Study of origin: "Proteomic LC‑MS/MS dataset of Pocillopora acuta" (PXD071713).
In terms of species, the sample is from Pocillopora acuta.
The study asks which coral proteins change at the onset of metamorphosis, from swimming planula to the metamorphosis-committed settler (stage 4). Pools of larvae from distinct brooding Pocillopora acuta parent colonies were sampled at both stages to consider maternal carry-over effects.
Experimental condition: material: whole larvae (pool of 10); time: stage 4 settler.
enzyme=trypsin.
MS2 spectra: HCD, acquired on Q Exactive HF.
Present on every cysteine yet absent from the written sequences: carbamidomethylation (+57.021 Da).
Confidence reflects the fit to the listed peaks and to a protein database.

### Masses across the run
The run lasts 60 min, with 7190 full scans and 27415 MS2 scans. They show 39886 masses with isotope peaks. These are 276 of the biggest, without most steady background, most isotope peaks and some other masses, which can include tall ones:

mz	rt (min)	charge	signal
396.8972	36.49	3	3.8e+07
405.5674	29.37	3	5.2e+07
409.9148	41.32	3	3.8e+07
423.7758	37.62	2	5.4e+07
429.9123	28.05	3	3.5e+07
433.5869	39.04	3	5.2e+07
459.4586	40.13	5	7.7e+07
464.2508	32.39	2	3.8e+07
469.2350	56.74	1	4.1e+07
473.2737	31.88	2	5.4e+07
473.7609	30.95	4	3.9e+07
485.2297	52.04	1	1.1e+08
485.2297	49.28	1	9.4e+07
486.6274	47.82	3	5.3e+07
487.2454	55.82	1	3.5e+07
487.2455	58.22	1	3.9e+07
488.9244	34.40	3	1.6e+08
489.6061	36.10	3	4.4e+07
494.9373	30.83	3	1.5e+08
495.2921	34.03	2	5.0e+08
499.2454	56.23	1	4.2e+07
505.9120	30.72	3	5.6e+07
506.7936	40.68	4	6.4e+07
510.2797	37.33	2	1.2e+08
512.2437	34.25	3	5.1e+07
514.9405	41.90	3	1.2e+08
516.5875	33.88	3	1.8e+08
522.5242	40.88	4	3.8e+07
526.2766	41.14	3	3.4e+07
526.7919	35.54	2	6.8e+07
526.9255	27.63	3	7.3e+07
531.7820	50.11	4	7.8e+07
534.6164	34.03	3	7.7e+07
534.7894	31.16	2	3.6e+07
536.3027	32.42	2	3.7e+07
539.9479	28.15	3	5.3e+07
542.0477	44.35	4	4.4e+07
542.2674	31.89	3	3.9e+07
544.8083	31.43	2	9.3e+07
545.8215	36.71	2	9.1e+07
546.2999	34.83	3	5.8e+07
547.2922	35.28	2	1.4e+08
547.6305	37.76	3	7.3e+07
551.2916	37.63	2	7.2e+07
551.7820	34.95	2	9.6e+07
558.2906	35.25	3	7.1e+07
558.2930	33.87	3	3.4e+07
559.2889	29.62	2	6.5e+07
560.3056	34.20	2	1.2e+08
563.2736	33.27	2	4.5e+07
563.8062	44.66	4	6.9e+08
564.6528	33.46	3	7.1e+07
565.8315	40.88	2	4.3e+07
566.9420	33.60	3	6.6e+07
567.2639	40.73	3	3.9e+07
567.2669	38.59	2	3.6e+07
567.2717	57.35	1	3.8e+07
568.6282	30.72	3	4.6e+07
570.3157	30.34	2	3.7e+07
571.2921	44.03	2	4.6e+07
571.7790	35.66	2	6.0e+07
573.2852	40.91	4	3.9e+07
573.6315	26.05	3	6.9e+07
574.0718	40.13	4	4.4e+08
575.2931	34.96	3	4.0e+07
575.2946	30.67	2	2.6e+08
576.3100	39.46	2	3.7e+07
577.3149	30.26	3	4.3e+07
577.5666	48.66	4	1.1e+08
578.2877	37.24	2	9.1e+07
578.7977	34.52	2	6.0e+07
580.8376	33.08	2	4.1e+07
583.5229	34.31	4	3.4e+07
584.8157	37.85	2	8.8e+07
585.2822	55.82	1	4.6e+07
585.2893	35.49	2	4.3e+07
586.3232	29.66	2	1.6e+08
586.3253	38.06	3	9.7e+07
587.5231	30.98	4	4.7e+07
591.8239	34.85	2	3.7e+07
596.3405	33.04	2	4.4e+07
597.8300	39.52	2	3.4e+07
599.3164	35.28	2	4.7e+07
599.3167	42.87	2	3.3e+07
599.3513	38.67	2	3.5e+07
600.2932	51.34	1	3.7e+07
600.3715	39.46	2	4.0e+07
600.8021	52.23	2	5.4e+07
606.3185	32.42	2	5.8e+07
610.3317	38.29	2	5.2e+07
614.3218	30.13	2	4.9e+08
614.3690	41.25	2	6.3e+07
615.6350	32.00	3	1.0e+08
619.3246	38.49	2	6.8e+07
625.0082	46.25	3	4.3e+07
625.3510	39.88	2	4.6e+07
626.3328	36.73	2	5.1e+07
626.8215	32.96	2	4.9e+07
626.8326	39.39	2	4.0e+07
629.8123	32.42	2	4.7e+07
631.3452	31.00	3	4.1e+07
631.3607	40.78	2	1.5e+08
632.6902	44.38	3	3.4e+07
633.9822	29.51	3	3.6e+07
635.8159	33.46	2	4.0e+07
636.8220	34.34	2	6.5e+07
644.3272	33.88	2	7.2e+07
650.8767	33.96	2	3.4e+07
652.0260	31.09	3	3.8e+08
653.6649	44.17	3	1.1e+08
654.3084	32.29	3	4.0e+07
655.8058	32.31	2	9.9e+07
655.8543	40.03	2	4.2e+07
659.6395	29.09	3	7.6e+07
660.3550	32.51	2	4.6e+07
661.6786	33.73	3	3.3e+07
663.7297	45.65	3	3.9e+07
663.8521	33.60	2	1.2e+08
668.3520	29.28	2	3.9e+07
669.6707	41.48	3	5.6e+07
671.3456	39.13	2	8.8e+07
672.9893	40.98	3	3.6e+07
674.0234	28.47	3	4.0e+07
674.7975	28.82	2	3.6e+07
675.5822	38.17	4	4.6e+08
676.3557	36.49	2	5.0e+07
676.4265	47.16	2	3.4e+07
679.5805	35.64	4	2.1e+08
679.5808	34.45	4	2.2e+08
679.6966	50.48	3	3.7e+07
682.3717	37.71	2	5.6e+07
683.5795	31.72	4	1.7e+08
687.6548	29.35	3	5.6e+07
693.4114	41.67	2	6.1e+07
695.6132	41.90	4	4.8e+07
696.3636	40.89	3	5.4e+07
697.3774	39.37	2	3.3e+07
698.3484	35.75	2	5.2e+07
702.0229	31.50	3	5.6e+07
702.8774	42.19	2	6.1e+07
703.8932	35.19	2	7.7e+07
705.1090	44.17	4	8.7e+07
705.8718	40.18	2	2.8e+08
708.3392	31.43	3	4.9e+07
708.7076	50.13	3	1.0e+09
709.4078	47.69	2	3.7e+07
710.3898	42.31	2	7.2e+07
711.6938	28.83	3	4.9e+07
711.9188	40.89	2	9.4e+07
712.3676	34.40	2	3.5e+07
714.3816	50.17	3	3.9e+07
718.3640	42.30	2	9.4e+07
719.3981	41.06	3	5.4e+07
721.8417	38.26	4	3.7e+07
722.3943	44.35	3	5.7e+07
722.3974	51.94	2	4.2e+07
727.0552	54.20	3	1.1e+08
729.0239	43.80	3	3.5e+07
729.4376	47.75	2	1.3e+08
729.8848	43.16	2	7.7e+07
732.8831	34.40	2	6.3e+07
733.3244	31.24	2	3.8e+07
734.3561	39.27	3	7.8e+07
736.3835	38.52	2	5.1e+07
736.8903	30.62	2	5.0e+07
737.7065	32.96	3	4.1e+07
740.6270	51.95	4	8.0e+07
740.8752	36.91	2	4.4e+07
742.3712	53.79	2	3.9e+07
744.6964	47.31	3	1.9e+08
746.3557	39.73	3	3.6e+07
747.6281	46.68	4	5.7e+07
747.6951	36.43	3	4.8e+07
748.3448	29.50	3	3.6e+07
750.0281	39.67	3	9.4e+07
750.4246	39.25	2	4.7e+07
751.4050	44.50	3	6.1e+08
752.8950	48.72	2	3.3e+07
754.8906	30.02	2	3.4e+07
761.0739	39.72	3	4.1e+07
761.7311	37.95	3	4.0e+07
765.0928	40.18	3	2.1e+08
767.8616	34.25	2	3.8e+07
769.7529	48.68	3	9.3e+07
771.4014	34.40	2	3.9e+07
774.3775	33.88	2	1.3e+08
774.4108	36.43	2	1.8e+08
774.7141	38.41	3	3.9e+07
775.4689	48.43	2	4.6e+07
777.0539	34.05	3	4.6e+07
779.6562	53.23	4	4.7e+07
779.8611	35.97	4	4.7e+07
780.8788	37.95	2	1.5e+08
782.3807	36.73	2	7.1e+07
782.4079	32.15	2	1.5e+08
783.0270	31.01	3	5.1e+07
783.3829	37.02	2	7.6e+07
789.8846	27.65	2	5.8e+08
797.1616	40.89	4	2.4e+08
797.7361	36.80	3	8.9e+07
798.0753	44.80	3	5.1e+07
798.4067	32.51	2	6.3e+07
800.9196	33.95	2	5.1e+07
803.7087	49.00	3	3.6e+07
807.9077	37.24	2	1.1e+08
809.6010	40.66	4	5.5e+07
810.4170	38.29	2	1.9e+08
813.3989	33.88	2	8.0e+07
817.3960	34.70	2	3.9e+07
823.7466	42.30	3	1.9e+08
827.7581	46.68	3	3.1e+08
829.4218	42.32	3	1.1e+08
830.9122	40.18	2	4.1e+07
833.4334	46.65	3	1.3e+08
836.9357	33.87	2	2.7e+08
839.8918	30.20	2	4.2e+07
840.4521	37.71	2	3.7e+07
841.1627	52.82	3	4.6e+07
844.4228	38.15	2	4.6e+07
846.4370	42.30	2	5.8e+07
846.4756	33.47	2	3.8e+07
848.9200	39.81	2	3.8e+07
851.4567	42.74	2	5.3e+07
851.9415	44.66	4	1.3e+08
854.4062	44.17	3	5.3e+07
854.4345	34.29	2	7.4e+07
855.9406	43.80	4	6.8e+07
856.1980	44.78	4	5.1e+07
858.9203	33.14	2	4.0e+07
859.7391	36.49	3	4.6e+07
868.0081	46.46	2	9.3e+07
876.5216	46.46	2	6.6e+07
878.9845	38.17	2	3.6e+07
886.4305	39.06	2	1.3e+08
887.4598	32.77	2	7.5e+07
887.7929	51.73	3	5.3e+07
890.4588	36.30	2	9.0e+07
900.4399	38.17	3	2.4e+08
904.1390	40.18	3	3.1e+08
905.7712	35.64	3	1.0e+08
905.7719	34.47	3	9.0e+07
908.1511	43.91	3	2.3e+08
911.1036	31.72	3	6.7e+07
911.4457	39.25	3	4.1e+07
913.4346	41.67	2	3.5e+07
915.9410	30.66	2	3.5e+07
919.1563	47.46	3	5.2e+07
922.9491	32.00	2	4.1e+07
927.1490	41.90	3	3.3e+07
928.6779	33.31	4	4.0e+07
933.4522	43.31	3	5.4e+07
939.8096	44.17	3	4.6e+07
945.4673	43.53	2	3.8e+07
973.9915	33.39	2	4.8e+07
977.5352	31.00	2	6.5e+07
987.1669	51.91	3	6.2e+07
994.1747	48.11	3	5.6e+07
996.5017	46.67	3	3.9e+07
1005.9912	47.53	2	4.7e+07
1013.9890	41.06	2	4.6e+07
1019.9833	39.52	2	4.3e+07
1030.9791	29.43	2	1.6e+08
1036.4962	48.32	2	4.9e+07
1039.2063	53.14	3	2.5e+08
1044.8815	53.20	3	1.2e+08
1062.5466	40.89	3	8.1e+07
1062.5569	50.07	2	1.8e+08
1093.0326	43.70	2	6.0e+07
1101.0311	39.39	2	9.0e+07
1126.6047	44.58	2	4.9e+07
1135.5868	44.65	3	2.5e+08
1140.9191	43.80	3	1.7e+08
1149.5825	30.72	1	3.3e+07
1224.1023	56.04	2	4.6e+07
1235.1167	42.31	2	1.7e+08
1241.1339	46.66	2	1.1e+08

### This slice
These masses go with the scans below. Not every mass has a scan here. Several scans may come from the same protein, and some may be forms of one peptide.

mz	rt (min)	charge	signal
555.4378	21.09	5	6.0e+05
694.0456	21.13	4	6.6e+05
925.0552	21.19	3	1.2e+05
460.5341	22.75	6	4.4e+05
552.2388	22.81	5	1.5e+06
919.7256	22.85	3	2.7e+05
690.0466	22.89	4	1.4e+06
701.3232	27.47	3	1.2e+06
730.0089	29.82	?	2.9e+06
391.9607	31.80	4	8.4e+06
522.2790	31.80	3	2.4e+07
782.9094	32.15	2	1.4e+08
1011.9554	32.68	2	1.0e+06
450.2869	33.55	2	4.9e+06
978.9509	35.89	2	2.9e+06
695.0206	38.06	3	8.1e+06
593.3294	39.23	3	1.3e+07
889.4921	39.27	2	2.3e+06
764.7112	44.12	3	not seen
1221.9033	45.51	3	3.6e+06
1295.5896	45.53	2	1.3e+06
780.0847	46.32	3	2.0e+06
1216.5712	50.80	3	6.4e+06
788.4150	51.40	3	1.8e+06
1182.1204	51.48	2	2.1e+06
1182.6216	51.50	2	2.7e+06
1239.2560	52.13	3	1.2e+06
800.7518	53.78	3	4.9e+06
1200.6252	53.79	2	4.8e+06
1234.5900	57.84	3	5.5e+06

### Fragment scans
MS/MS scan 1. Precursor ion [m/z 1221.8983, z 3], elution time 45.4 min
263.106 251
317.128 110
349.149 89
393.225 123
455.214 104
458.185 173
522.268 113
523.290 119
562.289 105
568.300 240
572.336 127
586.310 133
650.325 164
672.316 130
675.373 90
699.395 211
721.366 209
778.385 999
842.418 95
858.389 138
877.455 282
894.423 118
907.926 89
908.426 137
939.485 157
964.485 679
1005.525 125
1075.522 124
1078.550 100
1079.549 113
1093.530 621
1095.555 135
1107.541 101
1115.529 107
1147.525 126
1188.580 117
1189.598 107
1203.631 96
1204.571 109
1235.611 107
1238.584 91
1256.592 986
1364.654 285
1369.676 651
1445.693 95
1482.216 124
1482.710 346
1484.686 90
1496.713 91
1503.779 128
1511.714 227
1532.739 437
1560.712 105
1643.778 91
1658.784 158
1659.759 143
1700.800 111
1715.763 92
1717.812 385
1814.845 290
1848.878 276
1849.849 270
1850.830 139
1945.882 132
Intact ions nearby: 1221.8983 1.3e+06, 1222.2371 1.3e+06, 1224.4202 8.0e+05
Best hit: none found

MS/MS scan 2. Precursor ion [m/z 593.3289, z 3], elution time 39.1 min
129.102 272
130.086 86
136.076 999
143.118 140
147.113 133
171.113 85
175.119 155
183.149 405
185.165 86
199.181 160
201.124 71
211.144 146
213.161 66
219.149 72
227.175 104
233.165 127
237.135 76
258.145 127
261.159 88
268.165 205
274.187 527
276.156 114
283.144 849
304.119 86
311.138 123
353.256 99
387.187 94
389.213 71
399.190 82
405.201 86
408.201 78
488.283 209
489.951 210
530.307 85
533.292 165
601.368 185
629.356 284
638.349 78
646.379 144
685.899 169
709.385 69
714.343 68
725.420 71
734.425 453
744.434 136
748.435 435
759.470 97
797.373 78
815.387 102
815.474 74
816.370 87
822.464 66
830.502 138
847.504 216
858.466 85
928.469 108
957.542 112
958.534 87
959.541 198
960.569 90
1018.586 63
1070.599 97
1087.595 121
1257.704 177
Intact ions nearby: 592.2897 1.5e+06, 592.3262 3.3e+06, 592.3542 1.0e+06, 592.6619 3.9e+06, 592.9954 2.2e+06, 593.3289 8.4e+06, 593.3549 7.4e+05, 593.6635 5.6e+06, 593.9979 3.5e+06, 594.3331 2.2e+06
Best hit: YFPLGLQEALLKEEK (0.99)
Ions assigned: immonium Y 136.076; a2 283.144; y13²⁺ 734.425; int PL-CO 183.149; y11²⁺ 629.356; y1-H2O 129.102; y13³⁺ 489.951; int PLG 268.165; y8 959.541; y11 1257.704; y12²⁺ 685.899; y4 533.292; int LL-CO 199.181; int PL 211.144; y5 646.379; int LG-CO 143.118; y7 830.502; y1 147.113; y2-H2O 258.145; b2 311.138; y9 1087.595; y2 276.156; int LL 227.175; y6 759.470; y3-H2O 387.187; y3 405.201; y1-NH3 130.086; int LG 171.113; int PLGLQE 638.349; y13-H2O²⁺ 725.420

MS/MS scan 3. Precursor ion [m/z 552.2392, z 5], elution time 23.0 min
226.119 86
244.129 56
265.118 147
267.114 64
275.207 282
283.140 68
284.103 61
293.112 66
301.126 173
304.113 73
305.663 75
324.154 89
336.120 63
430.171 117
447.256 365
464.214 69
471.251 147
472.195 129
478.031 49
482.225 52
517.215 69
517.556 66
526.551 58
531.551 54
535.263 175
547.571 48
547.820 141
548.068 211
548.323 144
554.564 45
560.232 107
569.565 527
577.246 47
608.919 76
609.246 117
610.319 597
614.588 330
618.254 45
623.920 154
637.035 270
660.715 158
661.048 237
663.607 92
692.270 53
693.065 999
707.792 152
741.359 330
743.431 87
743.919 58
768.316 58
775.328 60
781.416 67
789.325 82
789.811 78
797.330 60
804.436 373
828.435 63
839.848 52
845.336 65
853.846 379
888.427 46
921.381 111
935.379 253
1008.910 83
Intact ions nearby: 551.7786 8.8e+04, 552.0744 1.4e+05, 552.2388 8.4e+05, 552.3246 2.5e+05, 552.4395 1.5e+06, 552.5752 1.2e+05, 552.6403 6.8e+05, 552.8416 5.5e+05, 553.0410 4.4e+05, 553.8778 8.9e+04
Best hit: YEHFDKGDYQDHGNYFMYGDKK (0.99)
Ions assigned: y5 610.319; b14³⁺ 569.565; b14²⁺ 853.846; y4 447.256; y6 741.359; y2 275.207; b15²⁺ 935.379; b15³⁺ 623.920; a2 265.118; int HGNY 472.195; b3 430.171; b16²⁺ 1008.910; y5²⁺ 305.663; int KGDY 464.214; b2 293.112; b14-NH3²⁺ 845.336; int GDY 336.120; b12²⁺ 768.316; b13³⁺ 531.551; b5 692.270; b4 577.246; y7 888.427

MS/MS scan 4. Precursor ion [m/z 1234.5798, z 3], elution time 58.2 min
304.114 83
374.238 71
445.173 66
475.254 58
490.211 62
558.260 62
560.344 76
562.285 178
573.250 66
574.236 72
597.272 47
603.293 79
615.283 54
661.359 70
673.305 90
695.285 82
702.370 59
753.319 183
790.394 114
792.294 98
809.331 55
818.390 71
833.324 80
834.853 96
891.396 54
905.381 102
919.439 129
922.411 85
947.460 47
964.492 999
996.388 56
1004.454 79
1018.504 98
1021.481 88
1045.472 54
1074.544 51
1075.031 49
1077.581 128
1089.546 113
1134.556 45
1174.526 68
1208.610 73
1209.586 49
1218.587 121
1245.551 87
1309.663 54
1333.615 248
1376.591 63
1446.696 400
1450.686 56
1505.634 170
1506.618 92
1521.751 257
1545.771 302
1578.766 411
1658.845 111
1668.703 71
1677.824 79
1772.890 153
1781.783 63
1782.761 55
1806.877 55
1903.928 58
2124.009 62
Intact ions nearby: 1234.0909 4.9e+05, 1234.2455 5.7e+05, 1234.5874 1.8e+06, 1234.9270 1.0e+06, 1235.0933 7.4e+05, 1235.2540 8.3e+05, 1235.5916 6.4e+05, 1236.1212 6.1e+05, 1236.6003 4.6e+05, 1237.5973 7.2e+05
Best hit: SN[Deamidated]EELVKDEEAMEYLLEVGPDTMIPCFSVNLK isolated at M+1 (0.90)
Ions assigned: y8 964.492; y14 1578.766; y13 1521.751; b13²⁺ 753.319; b13 1505.634; y9 1077.581; y19-H2O²⁺ 1089.546; b14²⁺ 834.853; b6 673.305; b11 1245.551; a3 304.114; y15 1677.824; y5 560.344; y10 1208.610; b5 574.236; b14 1668.703; y3 374.238; b10 1174.526; int PDTM 445.173; b15 1781.783; b12 1376.591; int PDTMI 558.260; y25²⁺ 1450.686; y16 1806.877; y11 1309.663; b9 1045.472; b15²⁺ 891.396; y8-NH3 947.460

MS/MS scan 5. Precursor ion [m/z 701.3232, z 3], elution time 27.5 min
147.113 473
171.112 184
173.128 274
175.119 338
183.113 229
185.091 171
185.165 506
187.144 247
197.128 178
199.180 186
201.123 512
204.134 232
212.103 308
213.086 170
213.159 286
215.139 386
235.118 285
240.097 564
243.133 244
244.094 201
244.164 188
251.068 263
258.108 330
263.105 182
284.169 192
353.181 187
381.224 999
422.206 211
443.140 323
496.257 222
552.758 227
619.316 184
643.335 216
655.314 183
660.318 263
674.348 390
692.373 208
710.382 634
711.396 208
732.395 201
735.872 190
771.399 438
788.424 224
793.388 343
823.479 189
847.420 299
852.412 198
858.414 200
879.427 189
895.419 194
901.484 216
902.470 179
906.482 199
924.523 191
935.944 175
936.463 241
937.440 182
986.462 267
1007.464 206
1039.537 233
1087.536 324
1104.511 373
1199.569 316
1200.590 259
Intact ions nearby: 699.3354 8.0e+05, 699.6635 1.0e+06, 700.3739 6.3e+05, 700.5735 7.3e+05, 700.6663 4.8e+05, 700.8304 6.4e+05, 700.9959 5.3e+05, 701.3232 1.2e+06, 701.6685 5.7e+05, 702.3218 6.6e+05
Best hit: EQLSAMDQCDTITIDPHK (0.99)
Ions assigned: y3 381.224; y6 710.382; b2-H2O 240.097; y1 147.113; b2 258.108; y10 1199.569; y9 1039.537; y4 496.257; y6-H2O 692.373; y2 284.169; y8 924.523; b3-H2O 353.181; y11-H2O²⁺ 655.314

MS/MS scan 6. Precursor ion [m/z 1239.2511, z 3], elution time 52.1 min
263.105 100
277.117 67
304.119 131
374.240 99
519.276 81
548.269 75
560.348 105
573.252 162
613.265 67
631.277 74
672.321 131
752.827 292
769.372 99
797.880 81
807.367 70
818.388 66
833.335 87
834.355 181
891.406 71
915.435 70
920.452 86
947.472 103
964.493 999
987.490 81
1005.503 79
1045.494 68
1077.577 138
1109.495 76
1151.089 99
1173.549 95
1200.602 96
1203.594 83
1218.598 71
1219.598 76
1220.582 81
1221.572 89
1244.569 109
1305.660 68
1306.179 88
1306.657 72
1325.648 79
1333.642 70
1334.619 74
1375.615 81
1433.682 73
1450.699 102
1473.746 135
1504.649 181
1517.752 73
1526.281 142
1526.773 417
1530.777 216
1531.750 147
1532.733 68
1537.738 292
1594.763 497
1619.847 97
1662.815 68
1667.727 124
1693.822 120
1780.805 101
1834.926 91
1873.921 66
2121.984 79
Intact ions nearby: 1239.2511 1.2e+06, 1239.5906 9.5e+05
Best hit: SNEELVKDEEAMEYLLEVGPDTM[Oxidation]IPCFSVNLK (0.99)
Ions assigned: y8 964.493; y14 1594.763; y13 1537.738; b13²⁺ 752.827; b14²⁺ 834.355; b13 1504.649; b5 573.252; y9 1077.577; y13-CH4SO 1473.746; b6 672.321; b14 1667.727; y15 1693.822; b11 1244.569; y5 560.348; y8-NH3 947.472; b15 1780.805; y3 374.240; y13²⁺ 769.372; b10 1173.549; b12 1375.615; y14²⁺ 797.880; y11 1325.648; b18 2121.984; b8 915.435

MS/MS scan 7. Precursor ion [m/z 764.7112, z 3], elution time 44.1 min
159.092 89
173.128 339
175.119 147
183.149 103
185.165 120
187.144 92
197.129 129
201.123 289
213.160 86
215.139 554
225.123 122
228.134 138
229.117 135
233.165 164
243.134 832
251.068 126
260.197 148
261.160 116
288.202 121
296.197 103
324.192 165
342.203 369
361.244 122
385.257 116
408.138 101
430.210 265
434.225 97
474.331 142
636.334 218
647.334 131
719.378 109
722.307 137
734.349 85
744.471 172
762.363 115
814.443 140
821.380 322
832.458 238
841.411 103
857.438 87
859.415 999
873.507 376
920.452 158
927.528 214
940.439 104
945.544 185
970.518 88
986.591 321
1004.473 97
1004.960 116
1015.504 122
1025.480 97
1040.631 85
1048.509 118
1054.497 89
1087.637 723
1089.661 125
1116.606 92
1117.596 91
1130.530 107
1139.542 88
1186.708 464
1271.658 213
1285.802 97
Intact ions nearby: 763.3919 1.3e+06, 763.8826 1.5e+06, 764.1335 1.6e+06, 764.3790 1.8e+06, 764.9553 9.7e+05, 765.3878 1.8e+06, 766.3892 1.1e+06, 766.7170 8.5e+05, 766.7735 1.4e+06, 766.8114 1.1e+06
Best hit: SPDFFQVVQLDGVPDNVGTEK isolated at M+1 (0.99)
Ions assigned: y8 859.415; b7 821.380; y8²⁺ 430.210; b8 920.452; b6 722.307; y6 647.334; y10 1015.504; b9 1048.509; y7 762.363; y11 1130.530; y8-H2O 841.411; y4 434.225; int PDFFQV 734.349

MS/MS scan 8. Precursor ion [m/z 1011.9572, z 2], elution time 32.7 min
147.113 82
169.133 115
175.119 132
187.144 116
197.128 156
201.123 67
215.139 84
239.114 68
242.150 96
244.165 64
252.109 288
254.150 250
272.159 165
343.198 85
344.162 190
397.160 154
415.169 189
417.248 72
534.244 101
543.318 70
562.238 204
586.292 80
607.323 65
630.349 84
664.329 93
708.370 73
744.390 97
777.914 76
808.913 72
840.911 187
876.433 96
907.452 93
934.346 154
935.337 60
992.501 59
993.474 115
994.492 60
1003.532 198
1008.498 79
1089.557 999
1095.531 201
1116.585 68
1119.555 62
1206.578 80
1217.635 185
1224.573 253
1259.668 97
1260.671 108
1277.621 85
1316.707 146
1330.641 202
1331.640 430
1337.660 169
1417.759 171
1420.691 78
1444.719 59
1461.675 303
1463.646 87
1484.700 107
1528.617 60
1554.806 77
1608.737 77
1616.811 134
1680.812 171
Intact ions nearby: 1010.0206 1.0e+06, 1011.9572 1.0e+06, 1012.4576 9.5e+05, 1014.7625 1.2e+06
Best hit: HNYFPCDPPYVTDELR (0.90)
Ions assigned: y9 1089.557; y12 1461.675; b2 252.109; b4 562.238; b3 415.169; b3-H2O 397.160; b7 934.346; y1 175.119; a4 534.244; y13 1608.737; y3 417.248; y8 992.501

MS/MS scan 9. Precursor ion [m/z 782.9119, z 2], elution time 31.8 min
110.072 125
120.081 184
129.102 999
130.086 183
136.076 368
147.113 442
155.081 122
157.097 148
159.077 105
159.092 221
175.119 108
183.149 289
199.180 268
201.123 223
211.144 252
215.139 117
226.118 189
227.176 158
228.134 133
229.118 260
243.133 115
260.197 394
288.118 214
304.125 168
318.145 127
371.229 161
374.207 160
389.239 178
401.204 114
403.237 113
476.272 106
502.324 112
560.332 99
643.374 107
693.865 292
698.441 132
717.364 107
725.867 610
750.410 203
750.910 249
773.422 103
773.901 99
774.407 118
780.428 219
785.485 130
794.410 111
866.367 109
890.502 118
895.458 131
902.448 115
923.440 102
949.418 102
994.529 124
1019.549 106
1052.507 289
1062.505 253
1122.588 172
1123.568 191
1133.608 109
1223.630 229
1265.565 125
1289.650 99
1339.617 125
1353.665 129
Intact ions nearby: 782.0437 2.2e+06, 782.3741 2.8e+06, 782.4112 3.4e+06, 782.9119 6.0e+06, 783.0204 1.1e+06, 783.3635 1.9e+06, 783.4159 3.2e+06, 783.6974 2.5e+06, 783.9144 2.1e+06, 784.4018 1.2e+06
Best hit: DLLTGAVDHHIAFR (0.98)
Ions assigned: b2 229.118; y11 1223.630; a2 201.123; y6 780.428; immonium F 120.081; y10 1122.588; y7 895.458; immonium H 110.072; y8 994.529; p-NH3²⁺ 774.407; y1 175.119; y5 643.374; p-H2O²⁺ 773.901
Probably mixed in: IPGYNSM[Oxidation]SPVIELK, 2+, precursor 782.41. Ions: y1 147.113; b2 211.144; y2 260.197; y3 389.239; y4 502.324; y7 785.485; y9 1019.549

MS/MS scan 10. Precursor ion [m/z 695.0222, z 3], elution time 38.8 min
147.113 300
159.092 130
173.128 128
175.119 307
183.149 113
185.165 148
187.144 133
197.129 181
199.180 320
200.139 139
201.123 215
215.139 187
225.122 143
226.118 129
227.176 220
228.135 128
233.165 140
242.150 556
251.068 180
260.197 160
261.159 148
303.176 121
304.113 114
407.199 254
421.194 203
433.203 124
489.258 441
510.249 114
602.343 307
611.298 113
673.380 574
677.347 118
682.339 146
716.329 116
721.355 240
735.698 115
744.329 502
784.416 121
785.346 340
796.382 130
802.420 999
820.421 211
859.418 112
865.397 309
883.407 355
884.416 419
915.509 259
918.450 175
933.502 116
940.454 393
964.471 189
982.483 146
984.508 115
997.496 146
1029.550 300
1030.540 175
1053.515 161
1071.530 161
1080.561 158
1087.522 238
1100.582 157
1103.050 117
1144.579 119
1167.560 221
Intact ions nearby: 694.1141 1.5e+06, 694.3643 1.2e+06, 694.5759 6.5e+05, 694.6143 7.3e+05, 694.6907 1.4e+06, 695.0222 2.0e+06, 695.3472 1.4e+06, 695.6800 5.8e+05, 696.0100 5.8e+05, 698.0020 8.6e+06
Best hit: AMGHLTAGGSVANIEAIWAGR isolated at M+1 (0.99)
Ions assigned: y7 802.420; y6 673.380; y4 489.258; b10 isotope 884.416; b10 883.407; b10-H2O 865.397; y5 602.343; y1 175.119; y9 1029.550; y8 915.509; b8-H2O 721.355; b13 1167.560; b11-H2O 964.471; int LT 215.139; int LT-H2O 197.129; b12 1053.515; y10 1100.582; y20-NH3²⁺ 997.496; b11 982.483; b7 682.339; int NI-CO 200.139; int LT-CO 187.144; b9 796.382; immonium W 159.092; int NI 228.135; b10-H2O²⁺ 433.203; y3 303.176; y7-H2O 784.416; b5 510.249; b6 611.298

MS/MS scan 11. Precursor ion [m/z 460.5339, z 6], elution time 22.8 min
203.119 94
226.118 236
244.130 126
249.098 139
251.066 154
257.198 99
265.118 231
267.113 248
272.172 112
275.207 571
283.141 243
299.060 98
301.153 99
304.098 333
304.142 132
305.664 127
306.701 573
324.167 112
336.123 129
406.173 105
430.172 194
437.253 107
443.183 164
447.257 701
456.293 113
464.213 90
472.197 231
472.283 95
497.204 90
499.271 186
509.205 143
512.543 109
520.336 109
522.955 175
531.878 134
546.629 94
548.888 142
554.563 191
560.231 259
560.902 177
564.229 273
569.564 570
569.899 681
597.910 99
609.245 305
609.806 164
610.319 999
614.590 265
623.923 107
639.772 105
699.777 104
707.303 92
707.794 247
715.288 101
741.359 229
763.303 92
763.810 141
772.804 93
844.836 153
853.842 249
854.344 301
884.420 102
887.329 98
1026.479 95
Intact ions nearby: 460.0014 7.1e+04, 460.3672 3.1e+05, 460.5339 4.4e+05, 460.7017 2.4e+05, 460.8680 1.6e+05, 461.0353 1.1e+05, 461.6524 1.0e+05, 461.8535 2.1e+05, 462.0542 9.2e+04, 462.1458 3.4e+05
Best hit: YEHFDKGDYQDHGNYFMYGDKK isolated at M+1 (0.85)
Ions assigned: y5 610.319; y4 447.257; b14³⁺ isotope 569.899; y2 275.207; b14³⁺ 569.564; b14²⁺ isotope 854.344; b14²⁺ 853.842; int HGNY 472.197; a2 265.118; y6 741.359; b3 430.172; b14-H2O²⁺ 844.836; y5²⁺ 305.664; b12³⁺ 512.543; b15³⁺ 623.923; b11²⁺ 699.777; int DKG 301.153; y2-H2O 257.198; int KGDY 464.213

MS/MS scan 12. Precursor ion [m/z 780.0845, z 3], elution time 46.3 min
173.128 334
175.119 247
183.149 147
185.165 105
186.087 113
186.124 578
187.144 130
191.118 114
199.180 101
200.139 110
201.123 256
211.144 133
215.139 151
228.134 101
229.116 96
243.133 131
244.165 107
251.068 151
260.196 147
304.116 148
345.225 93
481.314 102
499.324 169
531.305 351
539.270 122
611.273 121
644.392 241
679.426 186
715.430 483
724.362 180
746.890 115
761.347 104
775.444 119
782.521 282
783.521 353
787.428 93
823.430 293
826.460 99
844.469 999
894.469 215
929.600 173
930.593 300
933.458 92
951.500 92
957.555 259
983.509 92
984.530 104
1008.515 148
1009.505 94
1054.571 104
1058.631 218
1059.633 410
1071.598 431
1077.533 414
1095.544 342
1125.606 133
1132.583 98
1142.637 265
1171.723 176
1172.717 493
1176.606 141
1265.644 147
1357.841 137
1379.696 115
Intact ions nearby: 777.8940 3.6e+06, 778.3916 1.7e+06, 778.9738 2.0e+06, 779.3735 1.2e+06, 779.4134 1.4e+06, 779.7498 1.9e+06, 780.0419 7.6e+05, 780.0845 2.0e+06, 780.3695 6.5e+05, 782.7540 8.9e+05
Best hit: DTSLGHLVAGGSVANIEAIWVAR isolated at M+2 (0.99)
Ions assigned: y7 844.469; y6 715.430; y9 1071.598; b12-H2O 1077.533; y4 531.305; b12 1095.544; int SL-CO 173.128; b8 823.430; y10 1142.637; y8 957.555; int SL 201.123; y1 175.119; y5 644.392; b9 894.469; b7 724.362; int IE-CO 215.139; b3 304.116; b11 1008.515; b14 1265.644; b13-H2O 1176.606; y10-NH3 1125.606; int IE 243.133; b12-H2O²⁺ 539.270; b6 611.273; b15 1379.696; b16²⁺ 746.890; int AN 186.087; int NI-CO 200.139; y9-NH3 1054.571; int NI 228.134; y7-H2O 826.460; y3 345.225; b10 951.500

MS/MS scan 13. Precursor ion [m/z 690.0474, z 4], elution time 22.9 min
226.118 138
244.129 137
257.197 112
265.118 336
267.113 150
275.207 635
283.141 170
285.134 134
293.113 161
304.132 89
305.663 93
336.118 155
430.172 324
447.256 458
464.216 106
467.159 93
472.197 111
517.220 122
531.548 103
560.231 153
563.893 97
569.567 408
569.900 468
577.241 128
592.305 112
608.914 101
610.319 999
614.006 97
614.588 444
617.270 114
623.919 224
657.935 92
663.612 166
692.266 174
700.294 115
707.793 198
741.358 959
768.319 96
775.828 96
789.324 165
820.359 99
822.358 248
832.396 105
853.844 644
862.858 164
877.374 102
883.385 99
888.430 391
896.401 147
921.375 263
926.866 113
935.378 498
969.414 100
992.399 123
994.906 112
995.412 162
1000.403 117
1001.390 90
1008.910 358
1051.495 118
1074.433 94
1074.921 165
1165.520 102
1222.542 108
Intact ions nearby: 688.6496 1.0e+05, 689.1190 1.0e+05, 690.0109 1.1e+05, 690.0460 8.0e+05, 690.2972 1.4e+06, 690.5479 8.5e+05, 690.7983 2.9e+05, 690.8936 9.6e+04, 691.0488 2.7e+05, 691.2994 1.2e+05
Same neutral mass as scan 3, in a different charge state and at about the same time. The peaks in common include scan 3's b15³⁺, b16²⁺, y2, y4, y5, y5²⁺, y6 and y7.
Best hit: YEHFDKGDYQDHGNYFMYGDKK (0.99)
Ions assigned: y5 610.319; y6 741.358; b14²⁺ 853.844; y2 275.207; b15²⁺ 935.378; b14³⁺ isotope 569.900; y4 447.256; b14³⁺ 569.567; y7 888.430; b16²⁺ 1008.910; a2 265.118; b3 430.172; y20³⁺ 822.358; b15³⁺ 623.919; b5 692.266; b2 293.113; int GDY 336.118; int DK 244.129; int HF 285.134; b4 577.241; b8 992.399; y8 1051.495; b16-NH3²⁺ 1000.403; b15-NH3²⁺ 926.866; y5-H2O 592.305; y2-H2O 257.197; y10 1222.542; int KGDY 464.216; b13³⁺ 531.548; b7 877.374; y9 1165.520; y16²⁺ 969.414; y14²⁺ 883.385; b6 820.359; b12²⁺ 768.319; b17²⁺ 1074.433; int MYGD 467.159; y5²⁺ 305.663

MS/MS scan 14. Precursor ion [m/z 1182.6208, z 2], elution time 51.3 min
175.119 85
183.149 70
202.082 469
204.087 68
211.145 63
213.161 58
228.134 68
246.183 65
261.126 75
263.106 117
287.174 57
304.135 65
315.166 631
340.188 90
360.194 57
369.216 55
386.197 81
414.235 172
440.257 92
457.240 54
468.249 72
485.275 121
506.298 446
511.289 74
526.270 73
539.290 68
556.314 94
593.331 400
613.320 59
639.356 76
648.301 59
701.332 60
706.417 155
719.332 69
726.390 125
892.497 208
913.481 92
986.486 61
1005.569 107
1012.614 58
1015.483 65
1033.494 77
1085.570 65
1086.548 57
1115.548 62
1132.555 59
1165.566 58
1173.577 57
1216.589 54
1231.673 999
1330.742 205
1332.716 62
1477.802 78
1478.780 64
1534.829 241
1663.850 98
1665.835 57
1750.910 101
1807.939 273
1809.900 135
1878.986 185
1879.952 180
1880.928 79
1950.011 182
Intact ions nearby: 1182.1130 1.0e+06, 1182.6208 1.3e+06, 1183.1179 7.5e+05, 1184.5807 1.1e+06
Best hit: SNLVAAGSEGFVPELWLSPYVK isolated at M+1 (0.99)
Ions assigned: y10 1231.673; b3 315.166; b2 202.082; y4 506.298; y5 593.331; y16 1807.939; y13 1534.829; y7 892.497; y11 1330.742; y17 1878.986; y18 1950.011; b4 414.235; y6 706.417; b5 485.275; y8 1005.569; y15 1750.910; y14 1663.850; b6 556.314; int PEL 340.188; y12 1477.802; b11 1033.494; int PELWL 639.356; int PY 261.126; int PELW 526.270; b5-NH3 468.249; int NL 228.134; b6-NH3 539.290; b11-H2O 1015.483; y2 246.183; b12-NH3 1115.548; b12 1132.555; b7 613.320; int LV 213.161; a3 287.174; int PYV 360.194

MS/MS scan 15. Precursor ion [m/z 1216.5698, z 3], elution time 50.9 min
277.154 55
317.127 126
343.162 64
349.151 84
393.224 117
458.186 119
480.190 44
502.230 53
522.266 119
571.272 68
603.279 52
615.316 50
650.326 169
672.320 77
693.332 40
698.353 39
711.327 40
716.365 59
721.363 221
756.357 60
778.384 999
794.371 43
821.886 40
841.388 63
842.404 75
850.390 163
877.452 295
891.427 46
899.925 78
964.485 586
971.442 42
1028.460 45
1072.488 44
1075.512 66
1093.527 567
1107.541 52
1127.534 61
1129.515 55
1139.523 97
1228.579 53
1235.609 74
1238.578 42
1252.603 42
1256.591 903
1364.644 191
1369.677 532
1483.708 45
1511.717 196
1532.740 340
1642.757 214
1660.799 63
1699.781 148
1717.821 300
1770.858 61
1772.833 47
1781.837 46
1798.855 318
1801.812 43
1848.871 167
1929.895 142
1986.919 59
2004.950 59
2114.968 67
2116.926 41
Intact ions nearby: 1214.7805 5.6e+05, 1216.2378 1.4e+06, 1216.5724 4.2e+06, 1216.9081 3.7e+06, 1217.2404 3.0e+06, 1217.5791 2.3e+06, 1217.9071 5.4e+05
Best hit: none found

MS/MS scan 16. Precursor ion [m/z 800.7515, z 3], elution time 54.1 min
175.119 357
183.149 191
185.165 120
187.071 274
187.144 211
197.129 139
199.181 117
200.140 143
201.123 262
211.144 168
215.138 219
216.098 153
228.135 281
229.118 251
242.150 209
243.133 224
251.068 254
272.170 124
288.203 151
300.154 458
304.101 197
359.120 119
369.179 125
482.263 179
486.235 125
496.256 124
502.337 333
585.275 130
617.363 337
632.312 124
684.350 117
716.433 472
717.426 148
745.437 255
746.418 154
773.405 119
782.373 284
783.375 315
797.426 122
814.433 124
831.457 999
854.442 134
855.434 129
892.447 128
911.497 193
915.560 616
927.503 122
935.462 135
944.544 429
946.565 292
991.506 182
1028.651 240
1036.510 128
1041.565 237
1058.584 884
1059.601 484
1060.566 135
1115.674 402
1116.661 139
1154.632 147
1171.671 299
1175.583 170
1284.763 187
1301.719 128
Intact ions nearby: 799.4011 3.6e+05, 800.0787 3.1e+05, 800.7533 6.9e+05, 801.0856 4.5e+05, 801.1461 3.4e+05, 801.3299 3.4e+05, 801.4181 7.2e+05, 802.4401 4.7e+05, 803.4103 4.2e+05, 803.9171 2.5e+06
Best hit: GELQSASQWELLNLDVDTILR (0.99)
Ions assigned: y7 831.457; y9 1058.584; y6 716.433; b3 300.154; y8 944.544; y1 175.119; y5 617.363; y4 502.337; y10 1171.671; int LN 228.135; b2 187.071; int LD-CO 201.123; int LD 229.118; y9-NH3 1041.565; int EL 243.133; int TI 215.138; int TI-CO 187.144; int LQ 242.150; y11 1284.763; int QS 216.098; y2 288.203; y10-NH3 1154.632; int LN-CO 200.140; int TI-H2O 197.129; y7-NH3 814.433

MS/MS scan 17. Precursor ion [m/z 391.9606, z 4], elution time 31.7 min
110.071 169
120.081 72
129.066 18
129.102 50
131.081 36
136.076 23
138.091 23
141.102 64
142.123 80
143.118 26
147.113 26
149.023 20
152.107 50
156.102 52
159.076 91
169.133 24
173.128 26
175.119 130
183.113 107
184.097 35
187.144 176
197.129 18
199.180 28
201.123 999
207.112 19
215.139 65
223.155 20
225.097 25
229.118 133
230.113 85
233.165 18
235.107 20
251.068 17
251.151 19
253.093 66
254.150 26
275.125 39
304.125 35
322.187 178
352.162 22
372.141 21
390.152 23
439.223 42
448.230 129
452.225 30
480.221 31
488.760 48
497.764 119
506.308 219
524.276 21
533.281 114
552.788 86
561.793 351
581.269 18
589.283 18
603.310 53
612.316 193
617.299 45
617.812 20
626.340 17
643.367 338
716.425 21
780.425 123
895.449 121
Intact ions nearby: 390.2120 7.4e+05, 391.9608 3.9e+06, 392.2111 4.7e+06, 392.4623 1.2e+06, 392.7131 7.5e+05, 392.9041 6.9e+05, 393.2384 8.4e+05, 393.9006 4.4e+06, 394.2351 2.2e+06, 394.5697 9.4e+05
Same neutral mass as scan 9, at another charge and at about the same time. The peaks in common include scan 9's b2, y1, y5, y6 and y7.
Best hit: DLLTGAVDHHIAFR (0.99)
Ions assigned: a2 201.123; y10²⁺ 561.793; y5 643.367; y4 506.308; y11²⁺ 612.316; y2 322.187; int LT-CO 187.144; immonium H 110.071; b2 229.118; y1 175.119; y7²⁺ 448.230; y6 780.425; y7 895.449; y8²⁺ 497.764; y9²⁺ 533.281; int TG 159.076; y10-H2O²⁺ 552.788; int TGA 230.113; immonium F 120.081; int DH 253.093; int LT 215.139; y11-H2O²⁺ 603.310; y8-H2O²⁺ 488.760; y7-H2O²⁺ 439.223; int HH 275.125; int TG-CO 131.081; int DH-CO 225.097; int DHH 390.152; int VDH 352.162; y9-H2O²⁺ 524.276; int HI-CO 223.155; int HI 251.151; int LT-H2O 197.129; int GA 129.066; y5-NH3 626.340

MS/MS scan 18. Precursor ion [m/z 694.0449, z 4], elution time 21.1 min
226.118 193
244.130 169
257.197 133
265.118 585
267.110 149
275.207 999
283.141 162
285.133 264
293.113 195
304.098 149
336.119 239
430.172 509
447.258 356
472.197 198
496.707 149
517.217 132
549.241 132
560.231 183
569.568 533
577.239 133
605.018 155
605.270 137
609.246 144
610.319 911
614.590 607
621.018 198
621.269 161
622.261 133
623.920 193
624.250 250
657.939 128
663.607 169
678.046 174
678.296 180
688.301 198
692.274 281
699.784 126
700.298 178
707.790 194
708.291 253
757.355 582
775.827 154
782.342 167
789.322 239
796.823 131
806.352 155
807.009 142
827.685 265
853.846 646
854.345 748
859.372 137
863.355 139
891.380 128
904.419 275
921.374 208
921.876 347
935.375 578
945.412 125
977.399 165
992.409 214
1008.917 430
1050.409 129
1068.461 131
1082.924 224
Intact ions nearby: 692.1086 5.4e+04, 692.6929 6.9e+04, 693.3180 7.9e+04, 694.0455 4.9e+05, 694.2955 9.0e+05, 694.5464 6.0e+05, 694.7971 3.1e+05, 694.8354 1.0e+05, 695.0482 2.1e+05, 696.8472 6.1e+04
Relative to scan 13, this peptide measures about 15.99 Da heavier. The peaks in common include scan 13's b14²⁺, b14³⁺, b15²⁺, b15³⁺, b16²⁺, y2, y4 and y5. Moved by the same mass, divided by the ion's charge: scan 13's y6 to 757.355, y7 to 904.419, y14²⁺ to 891.380, y16²⁺ to 977.399, y20³⁺ to 827.685.
Best hit: YEHFDKGDYQDHGNYFM[Oxidation]YGDKK (0.99)
Ions assigned: y2 275.207; y5 610.319; b14²⁺ isotope 854.345; b14²⁺ 853.846; a2 265.118; y6 757.355; b15²⁺ 935.375; b14³⁺ 569.568; b3 430.172; b16²⁺ 1008.917; y4 447.258; b5 692.274; y7 904.419; y20³⁺ 827.685; int HF 285.133; b15³⁺ isotope 624.250; int GDY 336.119; b8 992.409; int HGNY 472.197; y11²⁺ 688.301; y20⁴⁺ 621.018; b2 293.113; b15³⁺ 623.920; p-CH4SO⁴⁺ isotope 678.296; p-CH4SO⁴⁺ 678.046; int DK 244.130; y16²⁺ 977.399; y20⁴⁺ isotope 621.269; b8²⁺ 496.707; int EH 267.110; b7-H2O 859.372; y2-H2O 257.197; b4 577.239; a4 549.241; b13²⁺ 796.823; y14²⁺ 891.380; b11²⁺ 699.784; y16-CH4SO²⁺ 945.412

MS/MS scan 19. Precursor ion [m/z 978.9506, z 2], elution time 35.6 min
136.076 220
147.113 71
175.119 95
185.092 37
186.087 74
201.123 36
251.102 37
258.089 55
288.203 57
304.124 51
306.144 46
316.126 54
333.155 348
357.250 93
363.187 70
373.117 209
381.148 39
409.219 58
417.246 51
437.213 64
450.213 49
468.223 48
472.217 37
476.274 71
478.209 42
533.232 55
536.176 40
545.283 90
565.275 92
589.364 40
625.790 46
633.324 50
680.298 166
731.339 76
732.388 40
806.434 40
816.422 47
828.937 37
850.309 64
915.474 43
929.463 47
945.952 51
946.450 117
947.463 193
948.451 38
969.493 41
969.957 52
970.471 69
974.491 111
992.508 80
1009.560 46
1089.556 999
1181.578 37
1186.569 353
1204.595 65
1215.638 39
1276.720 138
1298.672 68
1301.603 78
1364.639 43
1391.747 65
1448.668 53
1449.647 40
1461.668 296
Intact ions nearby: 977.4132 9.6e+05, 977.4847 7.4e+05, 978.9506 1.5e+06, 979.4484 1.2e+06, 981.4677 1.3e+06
Best hit: QGFYPCDPPYVTDELR (0.90)
Ions assigned: y9 1089.556; y10-H2O 1186.569; b3 333.155; y12 1461.668; immonium Y 136.076; int PCD 373.117; y8-H2O 974.491; y1 175.119; y9²⁺ 545.283; y8 992.508; y12²⁺ 731.339; b2 186.087; y10 1204.595; y2 288.203; int PC 258.089; b3-NH3 316.126; y3 417.246; y5 633.324; b4-H2O 478.209; y6 732.388; int VT 201.123

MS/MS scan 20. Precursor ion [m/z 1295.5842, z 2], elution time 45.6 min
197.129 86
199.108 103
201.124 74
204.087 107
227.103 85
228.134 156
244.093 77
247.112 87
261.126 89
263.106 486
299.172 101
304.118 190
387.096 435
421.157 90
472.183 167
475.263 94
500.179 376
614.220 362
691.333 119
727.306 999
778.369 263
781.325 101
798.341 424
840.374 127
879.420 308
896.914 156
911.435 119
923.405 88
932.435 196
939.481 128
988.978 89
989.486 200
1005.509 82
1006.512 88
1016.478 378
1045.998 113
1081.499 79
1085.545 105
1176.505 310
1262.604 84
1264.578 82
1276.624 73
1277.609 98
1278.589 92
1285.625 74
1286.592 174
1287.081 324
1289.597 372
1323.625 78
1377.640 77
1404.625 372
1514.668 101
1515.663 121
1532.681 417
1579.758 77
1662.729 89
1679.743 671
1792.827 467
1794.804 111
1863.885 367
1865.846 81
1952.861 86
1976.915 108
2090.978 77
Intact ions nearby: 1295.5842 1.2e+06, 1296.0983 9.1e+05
Best hit: CN[Ammonia-loss]EINLALFQDLCHTSSEQTAR (0.75)
Ions assigned: b6 727.306; y14 1679.743; y15 1792.827; b3 387.096; b7 798.341; y13 1532.681; y9 1016.478; b4 500.179; y11 1289.597; y12 1404.625; y16 1863.885; b5 614.220; p-NH3²⁺ 1287.081; y10 1176.505; y8 879.420; y7 778.369; y17²⁺ isotope 989.486; y16²⁺ 932.435; p-H2O²⁺ 1286.592; a4 472.183; int IN 228.134; y15²⁺ 896.914; y14²⁺ 840.374; y13-NH3 1515.663; b8 911.435; y6 691.333; y18²⁺ 1045.998; b15-H2O 1794.804; y17 1976.915; int NLA 299.172; y13-H2O 1514.668; b7-NH3 781.325; y4 475.263; y14-NH3 1662.729; y17²⁺ 988.978; int QD 244.093; y18 2090.978

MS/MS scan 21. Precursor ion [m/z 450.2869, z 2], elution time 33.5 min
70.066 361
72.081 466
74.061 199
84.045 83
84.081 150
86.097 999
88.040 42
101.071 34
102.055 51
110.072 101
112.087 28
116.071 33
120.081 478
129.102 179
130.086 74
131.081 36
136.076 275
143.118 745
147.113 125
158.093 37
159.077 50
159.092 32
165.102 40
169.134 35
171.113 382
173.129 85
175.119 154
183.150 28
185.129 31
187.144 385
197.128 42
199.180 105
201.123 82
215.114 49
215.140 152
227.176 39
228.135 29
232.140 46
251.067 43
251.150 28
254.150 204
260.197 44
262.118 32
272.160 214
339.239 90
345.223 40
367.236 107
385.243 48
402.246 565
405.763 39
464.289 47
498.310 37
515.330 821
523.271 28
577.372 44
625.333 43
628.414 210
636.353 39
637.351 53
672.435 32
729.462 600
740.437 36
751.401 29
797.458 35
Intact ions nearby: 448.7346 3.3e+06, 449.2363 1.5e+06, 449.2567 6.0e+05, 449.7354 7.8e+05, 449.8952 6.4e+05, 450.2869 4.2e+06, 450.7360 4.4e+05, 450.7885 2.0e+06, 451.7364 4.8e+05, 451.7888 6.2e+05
Best hit: AVTILGLGR (0.99)
Ions assigned: immonium L/I 86.097; y5 515.330; a2 143.118; y7 729.462; y4 402.246; immonium V 72.081; int TI-CO 187.144; b2 171.113; b3 272.160; y6 628.414; b3-H2O 254.150; immonium T 74.061; y1 175.119; int TI 215.140; b4-H2O 367.236; int IL-CO 199.180; int VT-CO 173.129; int VT 201.123; y2-NH3 215.114; b4 385.243; y2 232.140; int TI-H2O 197.128; y3 345.223; int IL 227.176; y8-H2O²⁺ 405.763; y1-NH3 158.093; int GLG 228.135; immonium R-NH3 112.087

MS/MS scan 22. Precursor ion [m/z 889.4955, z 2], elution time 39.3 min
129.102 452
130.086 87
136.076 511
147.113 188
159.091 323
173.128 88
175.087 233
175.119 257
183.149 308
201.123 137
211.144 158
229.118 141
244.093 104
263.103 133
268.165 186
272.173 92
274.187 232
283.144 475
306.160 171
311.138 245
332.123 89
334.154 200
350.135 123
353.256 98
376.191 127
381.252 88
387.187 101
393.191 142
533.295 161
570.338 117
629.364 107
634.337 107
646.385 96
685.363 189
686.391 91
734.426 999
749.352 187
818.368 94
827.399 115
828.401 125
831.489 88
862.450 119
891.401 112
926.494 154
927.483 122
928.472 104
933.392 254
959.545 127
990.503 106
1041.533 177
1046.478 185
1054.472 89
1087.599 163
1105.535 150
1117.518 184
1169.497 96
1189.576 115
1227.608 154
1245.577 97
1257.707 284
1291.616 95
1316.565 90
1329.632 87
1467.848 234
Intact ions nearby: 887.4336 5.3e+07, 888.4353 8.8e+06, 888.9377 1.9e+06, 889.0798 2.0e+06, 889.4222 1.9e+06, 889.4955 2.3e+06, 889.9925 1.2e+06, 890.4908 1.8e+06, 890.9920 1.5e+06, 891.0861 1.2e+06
Same neutral mass as scan 2, in a different charge state and at about the same time. The peaks in common include scan 2's y1, y4, y5, y8, y9, y11, y11²⁺ and y13²⁺.
Best hit: YFPLGLQEALLKEEK (0.90)
Ions assigned: y13²⁺ 734.426; immonium Y 136.076; a2 283.144; y1-H2O 129.102; y11 1257.707; b2 311.138; y13 1467.848; y1 147.113; int PLG 268.165; y9 1087.599; y4 533.295; y8 959.545; y11²⁺ 629.364; y3-H2O 387.187; y5 646.385; int PLGL 381.252; y1-NH3 130.086
Probably mixed in: FDSLFDYGNELDDTK, 2+, precursor 889.89. Ions: b2 263.103; b3 350.135; y9 1054.472; y10 1169.497; y11 1316.565

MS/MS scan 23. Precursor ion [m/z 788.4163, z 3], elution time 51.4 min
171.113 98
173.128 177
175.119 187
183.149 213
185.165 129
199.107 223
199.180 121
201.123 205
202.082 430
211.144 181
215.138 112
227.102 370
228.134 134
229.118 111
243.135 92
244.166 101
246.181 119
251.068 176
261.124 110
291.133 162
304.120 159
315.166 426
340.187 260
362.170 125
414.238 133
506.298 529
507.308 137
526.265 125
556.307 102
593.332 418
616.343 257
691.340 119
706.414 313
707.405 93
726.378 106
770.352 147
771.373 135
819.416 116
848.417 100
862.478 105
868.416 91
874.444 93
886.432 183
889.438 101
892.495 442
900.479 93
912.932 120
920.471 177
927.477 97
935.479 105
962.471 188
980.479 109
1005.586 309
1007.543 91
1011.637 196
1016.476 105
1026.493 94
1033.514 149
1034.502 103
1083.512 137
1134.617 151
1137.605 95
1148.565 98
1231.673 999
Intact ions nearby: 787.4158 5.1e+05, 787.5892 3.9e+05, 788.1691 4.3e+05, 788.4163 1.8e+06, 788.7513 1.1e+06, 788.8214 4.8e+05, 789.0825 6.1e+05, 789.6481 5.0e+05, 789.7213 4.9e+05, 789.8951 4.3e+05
Best hit: SNLVAAGSEGFVPELWLSPYVK (0.99)
Ions assigned: y10 1231.673; y4 506.298; y7 892.495; b2 202.082; b3 315.166; y5 593.332; int PE 227.102; y6 706.414; y8 1005.586; int PEL 340.187; y10²⁺ 616.343; int PE-CO 199.107; int LS 201.123; b10 886.432; int LS-CO 173.128; y9 1134.617; b11 1033.514; int NL 228.134; b4 414.238; int PELW 526.265; y2 246.181; int EL-CO 215.138; int PY 261.124; b11-NH3 1016.476; b6 556.307; int VA 171.113; int EL 243.135; b10-H2O 868.416

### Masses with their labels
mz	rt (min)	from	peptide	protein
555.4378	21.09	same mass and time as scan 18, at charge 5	YEHFDKGDYQDHGNYFM[Oxidation]YGDKK	a variant or close relative of Uncharacterized protein (A0AAU9WU19)
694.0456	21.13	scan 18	YEHFDKGDYQDHGNYFM[Oxidation]YGDKK	a variant or close relative of Uncharacterized protein (A0AAU9WU19)
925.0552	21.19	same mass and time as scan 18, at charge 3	YEHFDKGDYQDHGNYFM[Oxidation]YGDKK	a variant or close relative of Uncharacterized protein (A0AAU9WU19)
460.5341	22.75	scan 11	YEHFDKGDYQDHGNYFMYGDKK isolated at M+1	a variant or close relative of Uncharacterized protein (A0AAU9WU19)
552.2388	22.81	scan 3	YEHFDKGDYQDHGNYFMYGDKK	a variant or close relative of Uncharacterized protein (A0AAU9WU19)
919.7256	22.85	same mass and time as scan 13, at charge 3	YEHFDKGDYQDHGNYFMYGDKK	a variant or close relative of Uncharacterized protein (A0AAU9WU19)
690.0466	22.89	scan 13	YEHFDKGDYQDHGNYFMYGDKK	a variant or close relative of Uncharacterized protein (A0AAU9WU19)
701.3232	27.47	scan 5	EQLSAMDQCDTITIDPHK	Uncharacterized protein (A0AAU9WU19)
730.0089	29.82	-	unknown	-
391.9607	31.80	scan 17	DLLTGAVDHHIAFR	Uncharacterized protein (A0AAU9WU19)
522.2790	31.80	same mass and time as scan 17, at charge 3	DLLTGAVDHHIAFR	Uncharacterized protein (A0AAU9WU19)
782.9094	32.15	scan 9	DLLTGAVDHHIAFR	Uncharacterized protein (A0AAU9WU19)
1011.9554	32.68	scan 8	HNYFPCDPPYVTDELR	Uncharacterized protein (A0AAU9WU19)
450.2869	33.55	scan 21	AVTILGLGR	Uncharacterized protein (A0AAU9WU19)
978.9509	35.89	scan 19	QGFYPCDPPYVTDELR	a variant or close relative of Uncharacterized protein (A0AAU9WU19)
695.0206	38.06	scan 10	AMGHLTAGGSVANIEAIWAGR isolated at M+1	Uncharacterized protein (A0AAU9WU19)
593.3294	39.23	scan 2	YFPLGLQEALLKEEK	Uncharacterized protein (A0AAU9WU19)
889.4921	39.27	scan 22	YFPLGLQEALLKEEK	Uncharacterized protein (A0AAU9WU19)
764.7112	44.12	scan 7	SPDFFQVVQLDGVPDNVGTEK isolated at M+1	a variant or close relative of Uncharacterized protein (A0AAU9WU19)
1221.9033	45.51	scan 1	unknown	-
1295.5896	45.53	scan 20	CN[Ammonia-loss]EINLALFQDLCHTSSEQTAR (uncertain)	a variant or close relative of Uncharacterized protein (A0AAU9WU19), if the peptide is right
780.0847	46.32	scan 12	DTSLGHLVAGGSVANIEAIWVAR isolated at M+2	a variant or close relative of Uncharacterized protein (A0AAU9WU19)
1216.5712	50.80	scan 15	unknown	-
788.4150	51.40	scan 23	SNLVAAGSEGFVPELWLSPYVK	a variant or close relative of Uncharacterized protein (A0AAU9WU19)
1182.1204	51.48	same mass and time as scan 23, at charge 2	SNLVAAGSEGFVPELWLSPYVK	a variant or close relative of Uncharacterized protein (A0AAU9WU19)
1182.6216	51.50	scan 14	SNLVAAGSEGFVPELWLSPYVK isolated at M+1	a variant or close relative of Uncharacterized protein (A0AAU9WU19)
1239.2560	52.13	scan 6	SNEELVKDEEAMEYLLEVGPDTM[Oxidation]IPCFSVNLK	Uncharacterized protein (A0AAU9WU19)
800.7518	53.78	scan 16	GELQSASQWELLNLDVDTILR	Uncharacterized protein (A0AAU9WU19)
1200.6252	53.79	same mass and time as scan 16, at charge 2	GELQSASQWELLNLDVDTILR	Uncharacterized protein (A0AAU9WU19)
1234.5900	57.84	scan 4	SN[Deamidated]EELVKDEEAMEYLLEVGPDTMIPCFSVNLK isolated at M+1	Uncharacterized protein (A0AAU9WU19)

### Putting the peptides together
- Scans 2, 3, 4, 5, 6, 7, 8, 9, 10, 11, 12, 13, 14, 16, 17, 18, 19, 21, 22 and 23: 13 peptides of Uncharacterized protein (PMEA_00012008, A0AAU9WU19, Pocillopora meandrina) or of its close relatives. Scan 20 may belong here too.